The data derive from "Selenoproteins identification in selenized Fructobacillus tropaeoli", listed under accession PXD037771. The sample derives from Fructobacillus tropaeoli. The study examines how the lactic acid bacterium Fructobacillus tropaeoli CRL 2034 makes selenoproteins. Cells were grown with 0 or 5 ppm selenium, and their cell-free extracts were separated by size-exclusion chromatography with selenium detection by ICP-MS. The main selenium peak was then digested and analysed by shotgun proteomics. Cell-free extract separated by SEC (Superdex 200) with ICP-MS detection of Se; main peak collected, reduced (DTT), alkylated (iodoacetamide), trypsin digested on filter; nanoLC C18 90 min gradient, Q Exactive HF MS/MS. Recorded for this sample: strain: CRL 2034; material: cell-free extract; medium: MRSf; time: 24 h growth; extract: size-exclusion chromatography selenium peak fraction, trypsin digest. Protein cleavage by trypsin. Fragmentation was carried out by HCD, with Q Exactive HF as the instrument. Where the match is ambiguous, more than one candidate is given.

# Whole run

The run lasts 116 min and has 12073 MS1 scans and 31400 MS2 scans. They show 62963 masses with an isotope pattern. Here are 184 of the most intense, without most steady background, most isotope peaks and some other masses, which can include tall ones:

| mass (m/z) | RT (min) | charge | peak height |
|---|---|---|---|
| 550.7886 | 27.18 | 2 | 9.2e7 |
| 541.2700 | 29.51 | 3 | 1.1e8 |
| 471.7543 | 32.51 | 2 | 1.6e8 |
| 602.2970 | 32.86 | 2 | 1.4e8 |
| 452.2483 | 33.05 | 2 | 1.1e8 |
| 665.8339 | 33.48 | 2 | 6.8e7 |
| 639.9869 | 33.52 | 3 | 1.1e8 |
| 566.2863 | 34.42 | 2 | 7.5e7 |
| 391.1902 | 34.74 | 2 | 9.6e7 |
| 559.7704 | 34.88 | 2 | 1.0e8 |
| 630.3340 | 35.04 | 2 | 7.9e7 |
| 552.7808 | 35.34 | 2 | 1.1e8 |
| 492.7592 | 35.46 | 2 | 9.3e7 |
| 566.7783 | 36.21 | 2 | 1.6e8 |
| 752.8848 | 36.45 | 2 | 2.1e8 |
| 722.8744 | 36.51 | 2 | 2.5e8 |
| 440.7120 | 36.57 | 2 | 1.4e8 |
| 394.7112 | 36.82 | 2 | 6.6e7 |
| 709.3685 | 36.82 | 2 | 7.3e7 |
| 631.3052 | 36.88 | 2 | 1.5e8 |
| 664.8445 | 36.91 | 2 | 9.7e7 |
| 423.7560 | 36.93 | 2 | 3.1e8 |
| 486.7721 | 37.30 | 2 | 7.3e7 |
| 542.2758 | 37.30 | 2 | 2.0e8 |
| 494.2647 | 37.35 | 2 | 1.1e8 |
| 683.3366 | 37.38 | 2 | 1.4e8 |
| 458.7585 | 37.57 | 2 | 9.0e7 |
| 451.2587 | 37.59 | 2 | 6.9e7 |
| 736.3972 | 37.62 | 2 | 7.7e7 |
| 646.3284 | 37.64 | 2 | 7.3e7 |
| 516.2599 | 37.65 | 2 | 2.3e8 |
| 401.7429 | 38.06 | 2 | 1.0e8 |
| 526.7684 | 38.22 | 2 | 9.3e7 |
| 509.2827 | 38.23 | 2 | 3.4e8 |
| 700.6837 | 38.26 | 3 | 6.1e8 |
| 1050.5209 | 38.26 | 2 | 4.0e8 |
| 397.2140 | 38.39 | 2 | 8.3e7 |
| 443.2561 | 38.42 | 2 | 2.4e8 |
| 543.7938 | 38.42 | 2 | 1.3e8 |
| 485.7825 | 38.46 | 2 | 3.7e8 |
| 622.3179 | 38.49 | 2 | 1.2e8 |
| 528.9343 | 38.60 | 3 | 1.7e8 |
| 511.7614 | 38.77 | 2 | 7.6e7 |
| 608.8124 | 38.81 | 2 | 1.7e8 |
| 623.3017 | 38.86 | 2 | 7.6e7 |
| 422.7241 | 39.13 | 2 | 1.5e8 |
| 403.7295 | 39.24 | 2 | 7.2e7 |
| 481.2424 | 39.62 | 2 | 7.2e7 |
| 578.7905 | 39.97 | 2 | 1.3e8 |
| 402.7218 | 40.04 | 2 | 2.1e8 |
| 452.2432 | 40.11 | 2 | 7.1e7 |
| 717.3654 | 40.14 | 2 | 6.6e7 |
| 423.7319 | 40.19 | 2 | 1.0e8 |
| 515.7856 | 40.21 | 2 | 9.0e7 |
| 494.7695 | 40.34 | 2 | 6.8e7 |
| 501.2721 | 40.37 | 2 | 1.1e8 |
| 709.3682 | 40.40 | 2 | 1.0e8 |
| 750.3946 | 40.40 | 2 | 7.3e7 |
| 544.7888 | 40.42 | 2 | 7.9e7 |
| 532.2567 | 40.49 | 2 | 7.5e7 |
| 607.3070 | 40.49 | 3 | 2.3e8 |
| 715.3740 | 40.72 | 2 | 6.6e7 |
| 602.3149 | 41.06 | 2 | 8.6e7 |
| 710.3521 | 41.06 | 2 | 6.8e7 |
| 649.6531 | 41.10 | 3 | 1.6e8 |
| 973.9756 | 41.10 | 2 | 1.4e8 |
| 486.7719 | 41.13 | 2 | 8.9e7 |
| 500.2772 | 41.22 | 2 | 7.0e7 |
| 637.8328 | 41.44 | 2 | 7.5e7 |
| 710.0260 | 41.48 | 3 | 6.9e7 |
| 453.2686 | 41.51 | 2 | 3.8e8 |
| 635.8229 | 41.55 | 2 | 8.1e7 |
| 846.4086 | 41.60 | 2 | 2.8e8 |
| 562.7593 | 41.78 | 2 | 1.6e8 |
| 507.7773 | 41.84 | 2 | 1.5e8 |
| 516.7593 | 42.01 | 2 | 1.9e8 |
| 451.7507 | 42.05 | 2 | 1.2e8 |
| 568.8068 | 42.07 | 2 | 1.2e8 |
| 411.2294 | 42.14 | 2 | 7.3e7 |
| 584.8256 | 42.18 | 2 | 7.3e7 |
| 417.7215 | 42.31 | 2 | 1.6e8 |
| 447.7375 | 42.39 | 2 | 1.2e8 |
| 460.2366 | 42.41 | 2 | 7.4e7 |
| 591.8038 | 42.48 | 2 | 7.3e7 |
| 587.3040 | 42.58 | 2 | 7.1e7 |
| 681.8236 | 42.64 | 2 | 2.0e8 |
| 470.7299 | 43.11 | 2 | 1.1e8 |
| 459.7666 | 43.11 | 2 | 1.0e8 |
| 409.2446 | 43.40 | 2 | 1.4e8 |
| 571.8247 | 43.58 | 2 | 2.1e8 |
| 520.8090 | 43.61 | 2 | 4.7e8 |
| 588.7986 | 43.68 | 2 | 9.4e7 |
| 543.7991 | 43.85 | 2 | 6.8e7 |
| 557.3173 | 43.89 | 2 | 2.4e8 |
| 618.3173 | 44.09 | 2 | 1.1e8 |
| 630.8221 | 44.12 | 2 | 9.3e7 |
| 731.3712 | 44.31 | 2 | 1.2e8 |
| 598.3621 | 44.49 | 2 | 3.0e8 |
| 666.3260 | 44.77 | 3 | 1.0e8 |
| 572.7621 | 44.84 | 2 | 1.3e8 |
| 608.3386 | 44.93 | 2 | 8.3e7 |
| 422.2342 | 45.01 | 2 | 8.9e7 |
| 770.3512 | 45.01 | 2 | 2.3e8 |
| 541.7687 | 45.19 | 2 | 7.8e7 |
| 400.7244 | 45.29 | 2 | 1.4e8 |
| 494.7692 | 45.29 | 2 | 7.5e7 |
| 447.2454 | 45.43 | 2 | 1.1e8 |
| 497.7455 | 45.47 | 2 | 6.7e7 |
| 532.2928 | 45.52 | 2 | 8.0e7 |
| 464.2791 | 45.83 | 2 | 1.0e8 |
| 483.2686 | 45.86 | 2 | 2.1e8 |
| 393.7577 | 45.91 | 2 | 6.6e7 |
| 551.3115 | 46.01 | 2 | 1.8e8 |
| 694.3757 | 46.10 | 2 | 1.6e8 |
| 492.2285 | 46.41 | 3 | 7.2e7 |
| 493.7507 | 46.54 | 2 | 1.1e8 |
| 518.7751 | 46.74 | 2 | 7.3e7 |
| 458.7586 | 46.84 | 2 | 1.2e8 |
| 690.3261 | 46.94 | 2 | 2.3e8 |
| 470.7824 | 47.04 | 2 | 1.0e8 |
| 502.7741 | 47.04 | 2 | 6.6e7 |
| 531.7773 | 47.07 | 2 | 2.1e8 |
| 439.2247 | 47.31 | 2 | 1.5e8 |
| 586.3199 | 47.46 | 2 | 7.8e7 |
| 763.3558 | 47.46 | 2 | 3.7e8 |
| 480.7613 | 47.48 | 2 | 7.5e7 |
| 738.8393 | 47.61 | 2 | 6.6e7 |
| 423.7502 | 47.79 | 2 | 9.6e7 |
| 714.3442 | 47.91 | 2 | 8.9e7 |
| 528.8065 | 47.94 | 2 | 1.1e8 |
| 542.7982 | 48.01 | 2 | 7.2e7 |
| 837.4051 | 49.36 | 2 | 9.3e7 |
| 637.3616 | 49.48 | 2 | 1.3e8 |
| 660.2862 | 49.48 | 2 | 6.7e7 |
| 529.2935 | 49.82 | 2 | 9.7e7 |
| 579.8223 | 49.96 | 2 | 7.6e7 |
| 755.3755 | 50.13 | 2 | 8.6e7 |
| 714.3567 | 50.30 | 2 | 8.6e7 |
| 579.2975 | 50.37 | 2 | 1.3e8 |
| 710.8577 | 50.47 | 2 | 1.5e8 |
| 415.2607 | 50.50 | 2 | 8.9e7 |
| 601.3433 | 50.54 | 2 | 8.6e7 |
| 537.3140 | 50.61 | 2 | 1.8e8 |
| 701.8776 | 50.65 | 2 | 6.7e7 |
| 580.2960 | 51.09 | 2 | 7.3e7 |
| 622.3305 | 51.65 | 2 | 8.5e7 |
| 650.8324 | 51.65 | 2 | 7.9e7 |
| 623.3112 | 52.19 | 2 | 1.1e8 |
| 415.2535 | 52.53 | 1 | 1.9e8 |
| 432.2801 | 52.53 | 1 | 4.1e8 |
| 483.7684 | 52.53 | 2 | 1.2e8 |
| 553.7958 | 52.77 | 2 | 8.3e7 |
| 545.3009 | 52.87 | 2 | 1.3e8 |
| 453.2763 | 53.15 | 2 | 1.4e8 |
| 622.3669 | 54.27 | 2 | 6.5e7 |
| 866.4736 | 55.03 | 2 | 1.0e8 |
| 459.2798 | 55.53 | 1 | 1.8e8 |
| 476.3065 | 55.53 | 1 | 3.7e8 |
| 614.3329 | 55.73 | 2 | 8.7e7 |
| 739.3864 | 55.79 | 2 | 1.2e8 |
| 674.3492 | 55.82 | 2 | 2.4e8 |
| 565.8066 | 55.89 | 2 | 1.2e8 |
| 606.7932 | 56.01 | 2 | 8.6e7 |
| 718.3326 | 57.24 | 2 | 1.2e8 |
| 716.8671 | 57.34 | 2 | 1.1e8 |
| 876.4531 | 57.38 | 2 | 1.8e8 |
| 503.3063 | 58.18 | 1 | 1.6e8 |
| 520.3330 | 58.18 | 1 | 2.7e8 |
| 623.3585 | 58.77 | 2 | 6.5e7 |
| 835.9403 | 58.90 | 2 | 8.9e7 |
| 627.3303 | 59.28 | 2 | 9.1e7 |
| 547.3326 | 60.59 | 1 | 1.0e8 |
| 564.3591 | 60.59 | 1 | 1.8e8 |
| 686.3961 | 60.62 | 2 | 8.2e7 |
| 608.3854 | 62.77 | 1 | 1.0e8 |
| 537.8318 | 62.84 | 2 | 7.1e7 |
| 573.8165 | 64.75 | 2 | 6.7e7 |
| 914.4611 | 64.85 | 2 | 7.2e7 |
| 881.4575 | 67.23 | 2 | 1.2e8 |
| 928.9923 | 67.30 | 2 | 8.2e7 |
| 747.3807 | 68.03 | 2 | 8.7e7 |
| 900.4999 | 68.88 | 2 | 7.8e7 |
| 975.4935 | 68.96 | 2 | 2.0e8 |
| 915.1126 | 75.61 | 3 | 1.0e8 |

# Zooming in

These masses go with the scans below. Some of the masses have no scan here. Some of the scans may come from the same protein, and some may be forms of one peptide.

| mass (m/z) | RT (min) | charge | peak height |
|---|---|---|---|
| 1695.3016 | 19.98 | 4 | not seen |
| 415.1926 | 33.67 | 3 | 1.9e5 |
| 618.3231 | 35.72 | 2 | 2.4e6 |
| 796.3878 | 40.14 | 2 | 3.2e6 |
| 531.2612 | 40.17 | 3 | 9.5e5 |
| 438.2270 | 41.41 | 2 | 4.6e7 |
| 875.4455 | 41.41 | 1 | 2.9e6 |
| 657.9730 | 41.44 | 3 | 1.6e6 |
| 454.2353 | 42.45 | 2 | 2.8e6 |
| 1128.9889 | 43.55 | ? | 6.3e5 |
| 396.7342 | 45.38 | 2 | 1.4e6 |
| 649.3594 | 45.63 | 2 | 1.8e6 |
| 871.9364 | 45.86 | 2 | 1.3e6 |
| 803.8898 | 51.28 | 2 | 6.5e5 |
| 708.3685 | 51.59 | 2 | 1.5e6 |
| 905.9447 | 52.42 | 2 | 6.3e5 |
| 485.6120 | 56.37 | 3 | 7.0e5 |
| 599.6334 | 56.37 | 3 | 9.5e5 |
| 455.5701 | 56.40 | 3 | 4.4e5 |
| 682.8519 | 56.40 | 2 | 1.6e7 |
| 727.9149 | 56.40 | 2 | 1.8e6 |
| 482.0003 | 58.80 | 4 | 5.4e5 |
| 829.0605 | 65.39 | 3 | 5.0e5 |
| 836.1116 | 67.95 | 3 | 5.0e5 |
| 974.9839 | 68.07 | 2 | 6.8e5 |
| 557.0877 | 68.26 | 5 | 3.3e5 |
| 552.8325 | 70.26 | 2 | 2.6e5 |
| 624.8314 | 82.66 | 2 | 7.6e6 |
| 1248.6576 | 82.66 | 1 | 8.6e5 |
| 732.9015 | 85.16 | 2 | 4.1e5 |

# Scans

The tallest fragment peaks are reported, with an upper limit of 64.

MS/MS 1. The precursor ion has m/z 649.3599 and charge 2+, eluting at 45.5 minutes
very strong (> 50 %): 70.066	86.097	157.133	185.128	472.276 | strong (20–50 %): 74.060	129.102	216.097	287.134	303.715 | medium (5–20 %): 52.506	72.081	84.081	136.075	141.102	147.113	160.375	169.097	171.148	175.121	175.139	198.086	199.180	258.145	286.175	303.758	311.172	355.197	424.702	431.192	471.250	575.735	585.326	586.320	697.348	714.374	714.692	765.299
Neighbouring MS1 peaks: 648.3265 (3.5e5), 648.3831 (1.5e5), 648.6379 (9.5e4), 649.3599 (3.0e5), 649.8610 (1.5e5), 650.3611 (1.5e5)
Putative peptide: ALTNAIQNPVEK (prob. 99%)
Ions assigned: 86.097 imm. L/I | 157.133 a2 | 70.066 imm. P | 185.128 b2 | 472.276 y4 | 216.097 internal TN | 287.134 internal TNA | 74.060 imm. T | 129.102 y1-H2O | 147.113 y1 | 72.081 imm. V | 471.250 b5 | 714.374 y6 | 586.320 y5 | 84.081 imm. K-NH3 | 286.175 b3 | 697.348 y6-NH3 | 258.145 y2-H2O | 198.086 internal TN-H2O | 311.172 internal NPV

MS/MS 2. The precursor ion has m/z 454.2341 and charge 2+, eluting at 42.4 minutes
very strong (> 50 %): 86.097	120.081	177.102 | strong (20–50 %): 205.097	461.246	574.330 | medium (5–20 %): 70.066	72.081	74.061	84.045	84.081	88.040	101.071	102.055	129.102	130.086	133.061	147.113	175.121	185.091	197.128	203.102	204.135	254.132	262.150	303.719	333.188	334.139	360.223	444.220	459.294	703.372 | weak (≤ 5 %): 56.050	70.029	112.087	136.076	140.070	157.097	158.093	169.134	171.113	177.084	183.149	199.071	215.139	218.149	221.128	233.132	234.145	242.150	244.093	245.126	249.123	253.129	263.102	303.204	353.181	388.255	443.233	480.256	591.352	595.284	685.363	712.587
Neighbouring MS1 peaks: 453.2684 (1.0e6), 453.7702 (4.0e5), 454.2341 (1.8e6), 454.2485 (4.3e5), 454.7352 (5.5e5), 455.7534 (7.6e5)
Putative peptide: unknown

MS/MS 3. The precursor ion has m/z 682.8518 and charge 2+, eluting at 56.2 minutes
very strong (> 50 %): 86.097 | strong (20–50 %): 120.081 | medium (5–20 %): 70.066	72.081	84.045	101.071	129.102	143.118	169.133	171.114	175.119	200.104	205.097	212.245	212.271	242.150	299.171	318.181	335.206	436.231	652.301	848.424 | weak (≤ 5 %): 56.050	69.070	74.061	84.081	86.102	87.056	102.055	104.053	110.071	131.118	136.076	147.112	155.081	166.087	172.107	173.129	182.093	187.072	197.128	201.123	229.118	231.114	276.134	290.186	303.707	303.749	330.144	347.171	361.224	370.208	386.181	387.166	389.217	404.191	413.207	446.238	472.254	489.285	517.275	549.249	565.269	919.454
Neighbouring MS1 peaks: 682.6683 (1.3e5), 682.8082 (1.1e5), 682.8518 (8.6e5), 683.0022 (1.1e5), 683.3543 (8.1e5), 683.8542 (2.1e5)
Putative peptide: FGIQAPVSEFNR (prob. 99%)
Ions assigned: 86.097 imm. L/I | 120.081 imm. F | 101.071 imm. Q | 70.066 imm. P | 72.081 imm. V | 848.424 y7 | 205.097 b2 | 242.150 internal IQ | 200.104 internal QA | 169.133 internal PV-CO | 299.171 internal GIQ | 84.045 imm. E-H2O | 318.181 b3 | 175.119 y1 | 652.301 y5 | 436.231 y3 | 143.118 internal GI-CO | 171.114 internal GI | 197.128 internal PV | 370.208 internal GIQA | 172.107 internal QA-CO | 446.238 b4 | 919.454 y8 | 565.269 y4 | 517.275 b5 | 87.056 imm. N | 290.186 a3 | 102.055 imm. E

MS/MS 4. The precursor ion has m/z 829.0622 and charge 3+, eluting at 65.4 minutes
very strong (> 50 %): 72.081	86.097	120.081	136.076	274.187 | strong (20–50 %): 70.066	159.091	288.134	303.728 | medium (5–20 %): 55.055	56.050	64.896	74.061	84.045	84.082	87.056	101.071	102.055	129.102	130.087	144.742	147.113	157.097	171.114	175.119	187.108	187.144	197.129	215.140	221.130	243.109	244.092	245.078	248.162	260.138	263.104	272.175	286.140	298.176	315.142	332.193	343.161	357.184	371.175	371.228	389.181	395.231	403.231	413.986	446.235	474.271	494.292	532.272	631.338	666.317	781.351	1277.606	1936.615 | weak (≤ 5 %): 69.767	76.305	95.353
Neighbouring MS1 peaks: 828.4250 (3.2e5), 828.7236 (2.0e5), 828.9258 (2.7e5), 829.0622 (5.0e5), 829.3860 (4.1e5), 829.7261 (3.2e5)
Putative peptide: GVSDLANGESSVTFDEFVVEAGQK (prob. 90%)
Ions assigned: 86.097 imm. L/I | 72.081 imm. V | 120.081 imm. F | 84.045 imm. E-H2O | 102.055 imm. E | 129.102 a2 | 74.061 y1++ | 147.113 y1 | 101.071 imm. Q | 631.338 y6 | 403.231 y4 | 243.109 internal ANG | 84.082 imm. K-NH3 | 87.056 imm. N | 332.193 y3 | 532.272 y5 | 130.087 y1-NH3 | 157.097 b2

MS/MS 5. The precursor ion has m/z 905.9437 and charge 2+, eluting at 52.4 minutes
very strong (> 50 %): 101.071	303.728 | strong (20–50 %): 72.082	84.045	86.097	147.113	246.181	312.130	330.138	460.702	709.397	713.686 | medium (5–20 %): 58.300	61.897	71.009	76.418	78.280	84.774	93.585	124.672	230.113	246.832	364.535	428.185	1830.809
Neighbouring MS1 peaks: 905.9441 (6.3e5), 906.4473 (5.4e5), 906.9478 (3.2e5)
Putative peptide: NSQTESVEQVTSGFAVK (prob. 90%)
Ions assigned: 101.071 imm. Q | 84.045 imm. E-H2O | 330.138 b3 | 147.113 y1 | 312.130 b3-H2O | 72.082 imm. V | 246.181 y2 | 709.397 y7

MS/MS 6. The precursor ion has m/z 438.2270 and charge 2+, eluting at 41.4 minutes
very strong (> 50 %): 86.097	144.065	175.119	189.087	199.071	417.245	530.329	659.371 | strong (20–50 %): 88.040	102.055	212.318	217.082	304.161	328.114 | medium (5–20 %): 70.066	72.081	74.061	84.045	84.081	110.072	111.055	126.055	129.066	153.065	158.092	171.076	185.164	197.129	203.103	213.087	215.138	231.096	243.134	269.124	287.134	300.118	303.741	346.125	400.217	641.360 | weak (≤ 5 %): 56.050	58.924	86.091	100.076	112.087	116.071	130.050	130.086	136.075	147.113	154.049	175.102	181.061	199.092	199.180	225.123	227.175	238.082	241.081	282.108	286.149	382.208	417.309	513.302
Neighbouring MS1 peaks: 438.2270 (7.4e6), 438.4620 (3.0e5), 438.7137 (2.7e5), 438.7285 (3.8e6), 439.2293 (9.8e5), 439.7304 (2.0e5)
Putative peptide: DTELLER (prob. 99%)
Ions assigned: 189.087 a2 | 530.329 y4 | 417.245 y3 | 199.071 b2-H2O | 175.119 y1 | 659.371 y5 | 86.097 imm. L/I | 102.055 imm. E | 304.161 y2 | 217.082 b2 | 328.114 b3-H2O | 88.040 a1 | 74.061 imm. T | 84.045 imm. E-H2O | 243.134 internal EL | 287.134 y2-NH3 | 641.360 y5-H2O | 346.125 b3 | 400.217 y3-NH3 | 231.096 internal TE | 203.103 internal TE-CO | 215.138 internal EL-CO | 213.087 internal TE-H2O | 158.092 y1-NH3 | 286.149 y2-H2O | 227.175 internal LL | 199.180 internal LL-CO | 513.302 y4-NH3 | 225.123 internal EL-H2O | 112.087 imm. R-NH3

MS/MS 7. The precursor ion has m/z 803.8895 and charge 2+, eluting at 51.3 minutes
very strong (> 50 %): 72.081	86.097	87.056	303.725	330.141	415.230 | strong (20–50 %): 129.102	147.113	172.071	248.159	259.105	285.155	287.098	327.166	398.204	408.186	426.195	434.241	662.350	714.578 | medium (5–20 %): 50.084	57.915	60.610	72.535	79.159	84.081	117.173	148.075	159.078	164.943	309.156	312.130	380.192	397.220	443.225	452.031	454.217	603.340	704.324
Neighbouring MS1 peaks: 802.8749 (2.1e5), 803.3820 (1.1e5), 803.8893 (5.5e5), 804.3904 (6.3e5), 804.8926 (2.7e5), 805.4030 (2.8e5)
Putative peptide: ASNGIVSGSGDIDWTK (prob. 90%)
Ions assigned: 330.141 b4 | 86.097 imm. L/I | 415.230 a5 | 72.081 imm. V | 87.056 imm. N | 285.155 internal NGI | 434.241 y3 | 259.105 internal SNG | 426.195 b5-NH3 | 662.350 y5 | 248.159 y2 | 129.102 y1-H2O | 147.113 y1 | 443.225 b5 | 84.081 imm. K-NH3 | 312.130 b4-H2O | 159.078 b2

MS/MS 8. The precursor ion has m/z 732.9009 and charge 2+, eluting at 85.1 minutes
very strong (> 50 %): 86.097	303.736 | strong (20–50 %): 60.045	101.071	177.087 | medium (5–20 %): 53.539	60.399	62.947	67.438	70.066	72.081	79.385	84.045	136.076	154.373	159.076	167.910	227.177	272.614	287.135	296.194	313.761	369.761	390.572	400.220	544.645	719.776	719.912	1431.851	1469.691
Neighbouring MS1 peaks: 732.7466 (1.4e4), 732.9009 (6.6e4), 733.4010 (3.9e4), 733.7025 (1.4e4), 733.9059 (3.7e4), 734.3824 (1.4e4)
Putative peptide: SAQLLLAYLDSLSA (prob. 90%)
Ions assigned: 86.097 imm. L/I | 177.087 y2 | 101.071 imm. Q | 60.045 a1 | 136.076 imm. Y | 287.135 b3 | 159.076 b2 | 400.220 b4 | 227.177 internal LL | 84.045 imm. Q-NH3

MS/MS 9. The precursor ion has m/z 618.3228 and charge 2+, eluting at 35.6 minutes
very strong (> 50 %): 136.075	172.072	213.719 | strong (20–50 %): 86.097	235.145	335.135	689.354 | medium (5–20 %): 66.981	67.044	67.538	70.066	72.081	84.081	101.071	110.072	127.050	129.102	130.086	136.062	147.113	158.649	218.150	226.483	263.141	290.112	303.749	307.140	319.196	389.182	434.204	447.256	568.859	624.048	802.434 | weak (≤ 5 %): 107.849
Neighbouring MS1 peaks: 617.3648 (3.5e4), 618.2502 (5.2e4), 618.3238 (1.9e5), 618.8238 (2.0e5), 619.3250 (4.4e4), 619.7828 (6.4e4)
Putative peptide: GNYVINQQTAK (prob. 99%)
Ions assigned: 136.075 imm. Y | 172.072 b2 | 335.135 b3 | 86.097 imm. L/I | 235.145 internal YV-CO | 689.354 y6 | 72.081 imm. V | 147.113 y1 | 319.196 y3 | 84.081 imm. K-NH3 | 129.102 y1-H2O | 802.434 y7 | 218.150 y2 | 307.140 a3 | 434.204 b4 | 130.086 y1-NH3 | 263.141 internal YV | 101.071 imm. Q | 447.256 y4

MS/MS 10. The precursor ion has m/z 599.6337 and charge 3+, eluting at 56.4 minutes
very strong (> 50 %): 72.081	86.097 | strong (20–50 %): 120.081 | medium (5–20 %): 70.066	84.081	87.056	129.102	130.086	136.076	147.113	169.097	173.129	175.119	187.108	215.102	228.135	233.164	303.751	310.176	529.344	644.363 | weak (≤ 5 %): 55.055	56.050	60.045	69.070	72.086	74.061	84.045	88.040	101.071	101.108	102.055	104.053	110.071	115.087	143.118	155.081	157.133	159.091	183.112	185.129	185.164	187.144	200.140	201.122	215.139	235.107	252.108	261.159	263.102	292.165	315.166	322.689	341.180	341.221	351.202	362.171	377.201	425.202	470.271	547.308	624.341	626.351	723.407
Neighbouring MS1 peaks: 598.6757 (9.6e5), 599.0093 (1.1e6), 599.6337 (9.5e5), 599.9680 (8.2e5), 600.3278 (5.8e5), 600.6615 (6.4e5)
Putative peptide: VDFIAANHIEYVDYK (prob. 90%)
Ions assigned: 86.097 imm. L/I | 72.081 imm. V | 120.081 imm. F | 129.102 y1-H2O | 310.176 y2 | 136.076 imm. Y | 84.081 imm. K-NH3 | 147.113 y1 | 215.102 b2 | 87.056 imm. N | 187.108 a2 | 130.086 y1-NH3 | 233.164 internal FI-CO | 84.045 imm. E-H2O | 110.071 imm. H | 235.107 internal DF-CO | 362.171 b3 | 185.129 internal IA | 425.202 y3 | 263.102 internal DF | 102.055 imm. E | 261.159 internal FI | 74.061 y1++ | 157.133 internal IA-CO | 101.108 imm. K | 252.108 internal NH | 292.165 y2-H2O | 88.040 imm. D
Looks chimeric with: KGVNAPGVSINLPGITEK/3 at m/z 598.68, with 377.201 y3 | 470.271 b5 | 547.308 y5 | 644.363 y6

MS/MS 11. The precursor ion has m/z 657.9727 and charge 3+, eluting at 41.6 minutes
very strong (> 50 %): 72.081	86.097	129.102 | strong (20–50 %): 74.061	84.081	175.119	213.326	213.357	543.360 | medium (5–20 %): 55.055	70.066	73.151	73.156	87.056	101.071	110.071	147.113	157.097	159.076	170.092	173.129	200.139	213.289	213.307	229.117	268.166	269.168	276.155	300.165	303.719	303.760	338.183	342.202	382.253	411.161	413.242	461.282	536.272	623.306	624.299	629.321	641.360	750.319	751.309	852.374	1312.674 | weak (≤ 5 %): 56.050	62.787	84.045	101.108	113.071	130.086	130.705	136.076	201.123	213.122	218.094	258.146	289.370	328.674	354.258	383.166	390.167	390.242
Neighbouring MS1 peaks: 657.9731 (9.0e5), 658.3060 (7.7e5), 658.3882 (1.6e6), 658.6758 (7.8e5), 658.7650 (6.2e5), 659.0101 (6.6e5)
Putative peptide: SDAHPGANITGVGGDSPYEK (prob. 90%)
Ions assigned: 72.081 imm. V | 86.097 imm. L/I | 129.102 y1-H2O | 84.081 imm. K-NH3 | 74.061 y1++ | 536.272 y4 | 147.113 y1 | 110.071 imm. H | 70.066 imm. P | 750.319 b8 | 411.161 b4 | 623.306 y5 | 87.056 imm. N | 276.155 y2 | 852.374 y8 | 101.108 imm. K | 84.045 imm. E-H2O | 383.166 a4 | 390.167 internal PYE | 258.146 y2-H2O | 130.086 y1-NH3 | 136.076 imm. Y

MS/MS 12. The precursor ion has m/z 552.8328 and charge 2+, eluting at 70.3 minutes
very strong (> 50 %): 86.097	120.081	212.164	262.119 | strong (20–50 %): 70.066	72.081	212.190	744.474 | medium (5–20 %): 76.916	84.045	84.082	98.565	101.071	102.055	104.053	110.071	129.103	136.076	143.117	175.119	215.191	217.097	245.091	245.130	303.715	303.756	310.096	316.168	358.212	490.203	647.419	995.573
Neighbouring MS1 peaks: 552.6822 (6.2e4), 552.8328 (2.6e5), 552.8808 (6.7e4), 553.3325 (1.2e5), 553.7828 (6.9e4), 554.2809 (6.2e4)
Putative peptide: FNVPFIVLR (prob. 98%)
Ions assigned: 86.097 imm. L/I | 262.119 b2 | 120.081 imm. F | 72.081 imm. V | 70.066 imm. P | 744.474 y6 | 245.091 b2-NH3 | 647.419 y5 | 175.119 y1 | 245.130 internal PF | 358.212 internal PFI

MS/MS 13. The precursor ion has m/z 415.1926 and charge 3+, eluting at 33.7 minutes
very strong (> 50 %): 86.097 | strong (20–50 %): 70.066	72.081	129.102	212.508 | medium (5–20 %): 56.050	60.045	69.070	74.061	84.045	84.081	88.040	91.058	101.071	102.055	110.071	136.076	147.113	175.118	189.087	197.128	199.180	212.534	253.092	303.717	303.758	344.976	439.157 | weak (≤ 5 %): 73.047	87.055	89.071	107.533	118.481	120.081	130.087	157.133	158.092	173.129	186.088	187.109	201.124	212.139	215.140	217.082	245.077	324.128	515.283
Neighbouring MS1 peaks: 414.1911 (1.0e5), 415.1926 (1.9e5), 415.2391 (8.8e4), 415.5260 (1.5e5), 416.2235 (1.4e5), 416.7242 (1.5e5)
Putative peptide: TTTSQM[Oxidation]TSWGK (prob. 60%); or another sequence or form (prob. 40%)
Ions assigned: 129.102 y1-H2O | 84.081 imm. K-NH3 | 84.045 imm. Q-NH3 | 60.045 imm. S | 147.113 y1 | 74.061 y1++ | 101.071 imm. Q | 130.087 y1-NH3 | 187.109 y2-NH3

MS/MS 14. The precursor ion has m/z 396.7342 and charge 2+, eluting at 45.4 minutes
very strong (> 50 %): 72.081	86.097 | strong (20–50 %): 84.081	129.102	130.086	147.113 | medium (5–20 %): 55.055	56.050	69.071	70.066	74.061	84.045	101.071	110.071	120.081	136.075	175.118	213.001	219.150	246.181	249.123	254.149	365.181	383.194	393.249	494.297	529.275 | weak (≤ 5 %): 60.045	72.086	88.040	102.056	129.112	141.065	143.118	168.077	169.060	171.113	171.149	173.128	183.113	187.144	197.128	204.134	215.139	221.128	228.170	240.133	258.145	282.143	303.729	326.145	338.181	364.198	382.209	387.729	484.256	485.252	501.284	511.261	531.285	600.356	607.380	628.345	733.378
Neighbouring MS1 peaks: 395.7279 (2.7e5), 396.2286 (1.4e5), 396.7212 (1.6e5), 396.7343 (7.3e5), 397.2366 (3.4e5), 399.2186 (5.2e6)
Putative peptide: QGITFVK (prob. 95%)
Ions assigned: 86.097 imm. L/I | 72.081 imm. V | 147.113 y1 | 84.081 imm. K-NH3 | 130.086 y1-NH3 | 129.102 y1-H2O | 246.181 y2 | 120.081 imm. F | 494.297 y4 | 74.061 imm. T | 84.045 imm. Q-NH3 | 393.249 y3 | 383.194 b4-NH3 | 249.123 internal TF | 529.275 b5-H2O | 101.071 a1 | 143.118 internal GI-CO | 168.077 b2-H2O | 215.139 internal IT | 221.128 internal TF-CO | 382.209 b4-H2O | 169.060 b2-NH3 | 387.729 p-H2O++ | 187.144 internal IT-CO | 197.128 internal IT-H2O | 628.345 b6-H2O | 282.143 b3-NH3 | 228.170 y2-H2O | 171.113 internal GI | 607.380 y5

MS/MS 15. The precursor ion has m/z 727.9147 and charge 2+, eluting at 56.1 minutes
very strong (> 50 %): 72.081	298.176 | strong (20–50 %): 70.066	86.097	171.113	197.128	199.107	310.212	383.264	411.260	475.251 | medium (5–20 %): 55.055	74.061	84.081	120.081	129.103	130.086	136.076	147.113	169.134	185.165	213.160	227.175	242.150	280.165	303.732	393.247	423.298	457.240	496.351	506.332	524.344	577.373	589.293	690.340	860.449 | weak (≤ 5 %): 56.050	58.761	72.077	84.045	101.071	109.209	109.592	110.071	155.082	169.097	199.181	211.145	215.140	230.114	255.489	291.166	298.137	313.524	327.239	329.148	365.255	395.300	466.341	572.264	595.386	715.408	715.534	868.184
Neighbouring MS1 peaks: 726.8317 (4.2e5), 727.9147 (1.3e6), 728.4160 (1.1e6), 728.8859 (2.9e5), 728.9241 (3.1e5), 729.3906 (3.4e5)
Putative peptide: TPVILAGITNPSGSK (prob. 99%)
Ions assigned: 298.176 b3 | 72.081 imm. V | 411.260 b4 | 475.251 y5 | 199.107 b2 | 70.066 imm. P | 86.097 imm. L/I | 197.128 internal PV | 310.212 internal PVI | 171.113 a2 | 383.264 a4 | 169.134 internal PV-CO | 280.165 b3-H2O | 423.298 internal PVIL | 524.344 b5 | 185.165 internal VI-CO | 690.340 y7 | 213.160 internal VI | 129.103 y1-H2O | 506.332 b5-H2O | 393.247 b4-H2O | 860.449 y9 | 577.373 b6-H2O | 589.293 y6 | 74.061 a1 | 496.351 a5 | 242.150 internal LAG | 457.240 y5-H2O | 130.086 y1-NH3 | 147.113 y1 | 227.175 internal IL | 84.081 imm. K-NH3 | 215.140 internal IT | 595.386 b6 | 291.166 y3 | 199.181 internal IL-CO | 329.148 internal PSGS | 572.264 y6-NH3

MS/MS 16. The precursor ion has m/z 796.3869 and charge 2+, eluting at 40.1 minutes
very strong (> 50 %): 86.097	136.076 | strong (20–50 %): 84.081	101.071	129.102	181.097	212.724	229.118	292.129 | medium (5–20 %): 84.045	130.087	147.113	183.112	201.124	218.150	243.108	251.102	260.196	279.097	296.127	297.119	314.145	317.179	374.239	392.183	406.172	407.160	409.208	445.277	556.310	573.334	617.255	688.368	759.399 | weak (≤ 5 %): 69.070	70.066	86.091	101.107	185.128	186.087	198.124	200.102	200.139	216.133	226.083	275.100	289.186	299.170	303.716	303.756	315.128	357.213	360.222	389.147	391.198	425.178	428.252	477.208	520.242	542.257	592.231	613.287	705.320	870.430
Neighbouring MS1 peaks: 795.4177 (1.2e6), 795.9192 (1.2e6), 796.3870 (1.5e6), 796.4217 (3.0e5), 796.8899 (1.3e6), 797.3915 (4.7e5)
Putative peptide: IDYQNAQADQANLK (prob. 99%)
Ions assigned: 136.076 imm. Y | 86.097 imm. L/I | 84.081 imm. K-NH3 | 292.129 internal YQ | 229.118 b2 | 129.102 y1-H2O | 101.071 imm. Q | 147.113 y1 | 445.277 y4 | 251.102 internal DY-CO | 374.239 y3 | 759.399 y7 | 573.334 y5 | 260.196 y2 | 392.183 b3 | 130.087 y1-NH3 | 201.124 a2 | 688.368 y6 | 279.097 internal DY | 243.108 internal QN | 314.145 internal QNA | 84.045 imm. Q-NH3 | 406.172 internal YQN | 617.255 b5-NH3 | 556.310 y5-NH3 | 200.102 internal AQ | 101.107 imm. K | 186.087 internal NA | 520.242 b4 | 357.213 y3-NH3 | 315.128 internal QAD | 299.170 internal ANL | 870.430 y8-NH3 | 477.208 internal YQNA | 705.320 b6 | 428.252 y4-NH3

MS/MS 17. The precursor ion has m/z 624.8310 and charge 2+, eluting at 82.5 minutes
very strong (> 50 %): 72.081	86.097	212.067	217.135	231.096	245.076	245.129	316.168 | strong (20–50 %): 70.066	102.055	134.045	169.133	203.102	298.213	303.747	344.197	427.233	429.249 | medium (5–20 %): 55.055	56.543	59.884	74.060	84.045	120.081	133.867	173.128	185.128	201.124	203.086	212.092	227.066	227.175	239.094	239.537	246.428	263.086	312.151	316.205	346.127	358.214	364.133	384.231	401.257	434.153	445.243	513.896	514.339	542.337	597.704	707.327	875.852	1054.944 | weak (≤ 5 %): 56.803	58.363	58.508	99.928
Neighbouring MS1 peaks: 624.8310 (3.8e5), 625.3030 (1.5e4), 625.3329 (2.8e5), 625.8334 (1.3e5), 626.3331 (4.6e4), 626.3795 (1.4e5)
Putative peptide: IMALLPFVTED (prob. 99%)
Ions assigned: 245.129 b2 | 316.168 b3 | 72.081 imm. V | 245.076 y2-H2O | 217.135 a2 | 86.097 imm. L/I | 231.096 internal TE | 344.197 internal PFV | 429.249 b4 | 70.066 imm. P | 203.102 internal TE-CO | 102.055 imm. E | 134.045 y1 | 298.213 internal ALL | 84.045 imm. E-H2O | 74.060 imm. T | 401.257 a4 | 364.133 y3 | 120.081 imm. F | 263.086 y2 | 358.214 internal LPF | 445.243 internal PFVT | 542.337 b5 | 203.086 internal MA | 227.175 internal LL | 173.128 internal VT-CO | 185.128 internal AL | 707.327 y6 | 201.124 internal VT | 346.127 y3-H2O | 514.339 a5

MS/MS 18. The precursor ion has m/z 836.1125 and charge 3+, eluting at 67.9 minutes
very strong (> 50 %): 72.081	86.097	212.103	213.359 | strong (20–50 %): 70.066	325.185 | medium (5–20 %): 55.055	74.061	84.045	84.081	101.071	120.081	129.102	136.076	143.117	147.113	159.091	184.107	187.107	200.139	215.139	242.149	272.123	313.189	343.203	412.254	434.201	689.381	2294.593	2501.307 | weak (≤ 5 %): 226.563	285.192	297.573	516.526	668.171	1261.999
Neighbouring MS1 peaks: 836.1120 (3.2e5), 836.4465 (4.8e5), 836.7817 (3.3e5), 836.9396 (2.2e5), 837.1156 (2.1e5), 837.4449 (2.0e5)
Putative peptide: AGIAVNEYLQTAVPNIYATGDVVK (prob. 60%); or another sequence or form (prob. 40%)
Ions assigned: 86.097 imm. L/I | 72.081 imm. V | 212.103 internal PN | 70.066 imm. P | 325.185 internal PNI | 242.149 b3 | 136.076 imm. Y | 412.254 b5 | 101.071 a2 | 74.061 y1++ | 313.189 b4 | 689.381 y7 | 147.113 y1 | 129.102 y1-H2O | 84.081 imm. K-NH3 | 184.107 internal PN-CO | 272.123 internal GDV | 84.045 imm. E-H2O | 285.192 a4

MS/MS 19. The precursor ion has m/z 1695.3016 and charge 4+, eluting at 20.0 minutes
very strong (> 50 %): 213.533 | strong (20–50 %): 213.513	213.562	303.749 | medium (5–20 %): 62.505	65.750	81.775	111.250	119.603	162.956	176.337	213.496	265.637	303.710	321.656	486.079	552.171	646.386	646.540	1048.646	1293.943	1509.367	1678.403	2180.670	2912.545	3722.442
Putative peptide: no confident match

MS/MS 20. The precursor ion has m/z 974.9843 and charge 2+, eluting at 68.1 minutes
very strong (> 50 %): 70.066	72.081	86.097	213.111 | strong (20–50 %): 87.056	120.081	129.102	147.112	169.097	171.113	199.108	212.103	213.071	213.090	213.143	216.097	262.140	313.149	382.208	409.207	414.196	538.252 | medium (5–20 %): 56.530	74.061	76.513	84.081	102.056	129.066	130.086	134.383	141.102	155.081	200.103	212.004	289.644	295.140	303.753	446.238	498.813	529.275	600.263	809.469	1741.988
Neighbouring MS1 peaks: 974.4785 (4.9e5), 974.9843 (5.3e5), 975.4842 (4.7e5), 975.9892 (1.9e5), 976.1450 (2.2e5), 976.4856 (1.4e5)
Putative peptide: TPNTADLGLEDLGIEFDK isolated at M+1 (prob. 90%)
Ions assigned: 70.066 imm. P | 86.097 imm. L/I | 199.108 b2 | 171.113 a2 | 120.081 imm. F | 87.056 imm. N | 409.207 y3 | 262.140 y2 | 538.252 y4 | 212.103 internal PN | 147.112 y1 | 313.149 b3 | 414.196 b4 | 129.102 y1-H2O | 216.097 internal NT | 84.081 imm. K-NH3 | 600.263 b6 | 74.061 a1 | 130.086 y1-NH3 | 295.140 b3-H2O | 102.056 imm. E

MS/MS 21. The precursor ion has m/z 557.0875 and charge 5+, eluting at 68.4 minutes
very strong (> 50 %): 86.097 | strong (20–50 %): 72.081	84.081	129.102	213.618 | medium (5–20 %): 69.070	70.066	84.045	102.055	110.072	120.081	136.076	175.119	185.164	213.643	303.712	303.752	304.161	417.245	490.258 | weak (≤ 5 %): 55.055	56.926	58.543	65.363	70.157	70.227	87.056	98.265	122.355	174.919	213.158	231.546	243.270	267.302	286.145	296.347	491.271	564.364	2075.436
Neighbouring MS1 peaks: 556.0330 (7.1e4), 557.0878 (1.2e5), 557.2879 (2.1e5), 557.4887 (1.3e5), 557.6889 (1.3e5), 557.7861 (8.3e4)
Relative to scan 6, this peptide measures about 1905.96 Da heavier. Shared peaks include scan 6's y1, y2 and y3.
Putative peptide: KVDFIAANHIEYVDYKDTELLER (prob. 60%); or another sequence or form (prob. 40%)
Ions assigned: 86.097 imm. L/I | 72.081 imm. V | 84.081 imm. K-NH3 | 120.081 imm. F | 136.076 imm. Y | 417.245 y3 | 175.119 y1 | 490.258 b4 | 110.072 imm. H | 304.161 y2 | 84.045 imm. E-H2O | 102.055 imm. E | 87.056 imm. N | 286.145 y2-H2O

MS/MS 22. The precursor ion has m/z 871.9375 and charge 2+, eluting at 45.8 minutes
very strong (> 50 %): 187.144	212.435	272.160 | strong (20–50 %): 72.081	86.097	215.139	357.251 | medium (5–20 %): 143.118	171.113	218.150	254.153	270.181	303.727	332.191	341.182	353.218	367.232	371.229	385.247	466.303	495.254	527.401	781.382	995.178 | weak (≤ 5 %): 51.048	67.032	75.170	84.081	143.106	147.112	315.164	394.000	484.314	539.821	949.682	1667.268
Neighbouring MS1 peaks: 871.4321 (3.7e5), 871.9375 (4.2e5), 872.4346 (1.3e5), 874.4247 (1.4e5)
Putative peptide: TIGIVSTSSDAGGTYNAK isolated at M+1 (prob. 99%)
Ions assigned: 272.160 b3 | 187.144 a2 | 215.139 b2 | 357.251 a4 | 86.097 imm. L/I | 72.081 imm. V | 385.247 b4 | 143.118 internal IG-CO | 171.113 internal IG | 270.181 internal GIV | 332.191 y3 | 495.254 y4 | 218.150 y2 | 254.153 b3-H2O | 466.303 b5-H2O | 367.232 b4-H2O | 781.382 y8 | 147.112 y1 | 484.314 b5 | 84.081 imm. K-NH3 | 315.164 y3-NH3

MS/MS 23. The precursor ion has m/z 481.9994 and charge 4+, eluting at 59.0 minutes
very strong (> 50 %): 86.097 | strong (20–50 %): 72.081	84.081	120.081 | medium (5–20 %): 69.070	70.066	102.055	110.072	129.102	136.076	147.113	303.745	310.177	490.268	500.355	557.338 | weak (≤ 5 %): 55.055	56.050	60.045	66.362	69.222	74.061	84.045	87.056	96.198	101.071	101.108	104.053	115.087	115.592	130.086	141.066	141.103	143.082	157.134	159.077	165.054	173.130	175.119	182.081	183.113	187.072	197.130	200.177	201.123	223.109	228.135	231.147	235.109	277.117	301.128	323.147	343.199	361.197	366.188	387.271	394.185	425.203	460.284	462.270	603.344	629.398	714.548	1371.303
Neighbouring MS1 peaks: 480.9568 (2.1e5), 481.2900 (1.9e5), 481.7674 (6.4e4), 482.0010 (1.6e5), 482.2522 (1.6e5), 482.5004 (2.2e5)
Relative to scan 10, this peptide measures about 128.09 Da heavier. Shared peaks include scan 10's y1, y1++, y2 and y3. Moved by the same mass: scan 10's b2 to 343.199 (b3 here), b3 to 490.268 (b4 here).
Putative peptide: KVDFIAANHIEYVDYK (prob. 90%)
Ions assigned: 86.097 imm. L/I | 84.081 imm. K-NH3 | 120.081 imm. F | 72.081 imm. V | 129.102 y1-H2O | 136.076 imm. Y | 310.177 y2 | 110.072 imm. H | 147.113 y1 | 490.268 b4 | 102.055 imm. E | 130.086 y1-NH3 | 84.045 imm. E-H2O | 74.061 y1++ | 462.270 a4 | 603.344 b5 | 425.203 y3 | 87.056 imm. N | 115.087 internal AA-CO | 323.147 internal ANH | 394.185 y9+++ | 200.177 a2 | 143.082 internal AA | 343.199 b3 | 101.108 a1

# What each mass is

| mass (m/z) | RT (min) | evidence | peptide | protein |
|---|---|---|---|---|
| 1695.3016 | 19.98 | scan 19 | no label | - |
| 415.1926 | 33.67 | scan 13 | TTTSQM[Oxidation]TSWGK (uncertain) | - |
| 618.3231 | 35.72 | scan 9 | GNYVINQQTAK | ABC transporter substrate-binding protein (A0A3F3H2K3) |
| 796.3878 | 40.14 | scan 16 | IDYQNAQADQANLK | ABC transporter substrate-binding protein (A0A3F3H2K3) |
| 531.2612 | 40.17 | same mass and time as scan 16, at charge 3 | IDYQNAQADQANLK | ABC transporter substrate-binding protein (A0A3F3H2K3) |
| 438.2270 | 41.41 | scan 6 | DTELLER | rpsR |
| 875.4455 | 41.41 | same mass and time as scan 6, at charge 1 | DTELLER | rpsR |
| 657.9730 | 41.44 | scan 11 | SDAHPGANITGVGGDSPYEK | ABC transporter substrate-binding protein (A0A3F3H2K3) |
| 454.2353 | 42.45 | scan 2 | no label | - |
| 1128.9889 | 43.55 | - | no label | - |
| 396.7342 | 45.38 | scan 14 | QGITFVK | Dihydrolipoamide dehydrogenase (E3) component of pyruvate/2-oxoglutarate dehydrogenase complex or glutathione oxidoreductase (Lpd) (A0ABN9YWU9) |
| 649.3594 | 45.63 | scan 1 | ALTNAIQNPVEK | adenosylhomocysteine nucleosidase (A0ABN9YSR1) |
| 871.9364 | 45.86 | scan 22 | TIGIVSTSSDAGGTYNAK isolated at M+1 | ABC transporter substrate-binding protein (A0A3F3H2K3) |
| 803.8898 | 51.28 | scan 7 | ASNGIVSGSGDIDWTK | Dihydrolipoamide dehydrogenase (E3) component of pyruvate/2-oxoglutarate dehydrogenase complex or glutathione oxidoreductase (Lpd) (A0ABN9YWU9) |
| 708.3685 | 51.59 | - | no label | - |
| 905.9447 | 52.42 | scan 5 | NSQTESVEQVTSGFAVK | Dihydrolipoamide dehydrogenase (E3) component of pyruvate/2-oxoglutarate dehydrogenase complex or glutathione oxidoreductase (Lpd) (A0ABN9YWU9) |
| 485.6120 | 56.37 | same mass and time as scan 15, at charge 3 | TPVILAGITNPSGSK | ABC transporter substrate-binding protein (A0A3F3H2K3) |
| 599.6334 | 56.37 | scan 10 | VDFIAANHIEYVDYK | rpsR |
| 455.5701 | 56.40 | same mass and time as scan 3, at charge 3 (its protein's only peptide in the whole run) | FGIQAPVSEFNR | dltC (rests on one peptide) |
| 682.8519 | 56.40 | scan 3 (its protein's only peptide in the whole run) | FGIQAPVSEFNR | dltC (rests on one peptide) |
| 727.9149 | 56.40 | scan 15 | TPVILAGITNPSGSK | ABC transporter substrate-binding protein (A0A3F3H2K3) |
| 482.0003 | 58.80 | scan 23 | KVDFIAANHIEYVDYK | rpsR |
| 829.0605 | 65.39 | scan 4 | GVSDLANGESSVTFDEFVVEAGQK | adenosylhomocysteine nucleosidase (A0ABN9YSR1) |
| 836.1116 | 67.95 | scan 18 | AGIAVNEYLQTAVPNIYATGDVVK (uncertain) | Dihydrolipoamide dehydrogenase (E3) component of pyruvate/2-oxoglutarate dehydrogenase complex or glutathione oxidoreductase (Lpd) (A0ABN9YWU9), if the peptide is right |
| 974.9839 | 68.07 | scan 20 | TPNTADLGLEDLGIEFDK isolated at M+1 | Dihydrolipoamide dehydrogenase (E3) component of pyruvate/2-oxoglutarate dehydrogenase complex or glutathione oxidoreductase (Lpd) (A0ABN9YWU9) |
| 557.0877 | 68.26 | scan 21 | KVDFIAANHIEYVDYKDTELLER (uncertain) | rpsR, if the peptide is right |
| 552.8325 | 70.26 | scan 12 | FNVPFIVLR | adenosylhomocysteine nucleosidase (A0ABN9YSR1) |
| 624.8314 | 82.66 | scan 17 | IMALLPFVTED | rpsR |
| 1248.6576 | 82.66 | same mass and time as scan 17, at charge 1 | IMALLPFVTED | rpsR |
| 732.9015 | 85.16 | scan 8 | SAQLLLAYLDSLSA | adenosylhomocysteine nucleosidase (A0ABN9YSR1) |

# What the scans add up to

- Scans 1, 4, 8 and 12: 4 peptides of adenosylhomocysteine nucleosidase (R53137_KAKDMLNK_00565, A0ABN9YSR1). These scans cover residues 15-26 and 179-225 of its 225 residues.
- Scans 5, 7, 14 and 20: 4 peptides of Dihydrolipoamide dehydrogenase (E3) component of pyruvate/2-oxoglutarate dehydrogenase complex or glutathione oxidoreductase (Lpd) (R53137_KAKDMLNK_00851, A0ABN9YWU9). These scans cover residues 66-81, 219-242 and 260-277 of its 444 residues. Scan 18 may belong here too.
- Scans 6, 10, 17 and 23: 4 peptides of Small ribosomal subunit protein bS18 (rpsR, A0A3F3H4R0). These scans cover residues 22-44 and 77-87 of its 87 residues. Scan 21 may belong here too.
- Scans 9, 11, 15, 16 and 22: 5 peptides of ABC transporter substrate-binding protein (FTRO_0070270, A0A3F3H2K3). These scans cover residues 72-85, 118-132, 136-155, 169-186 and 302-312 of its 333 residues.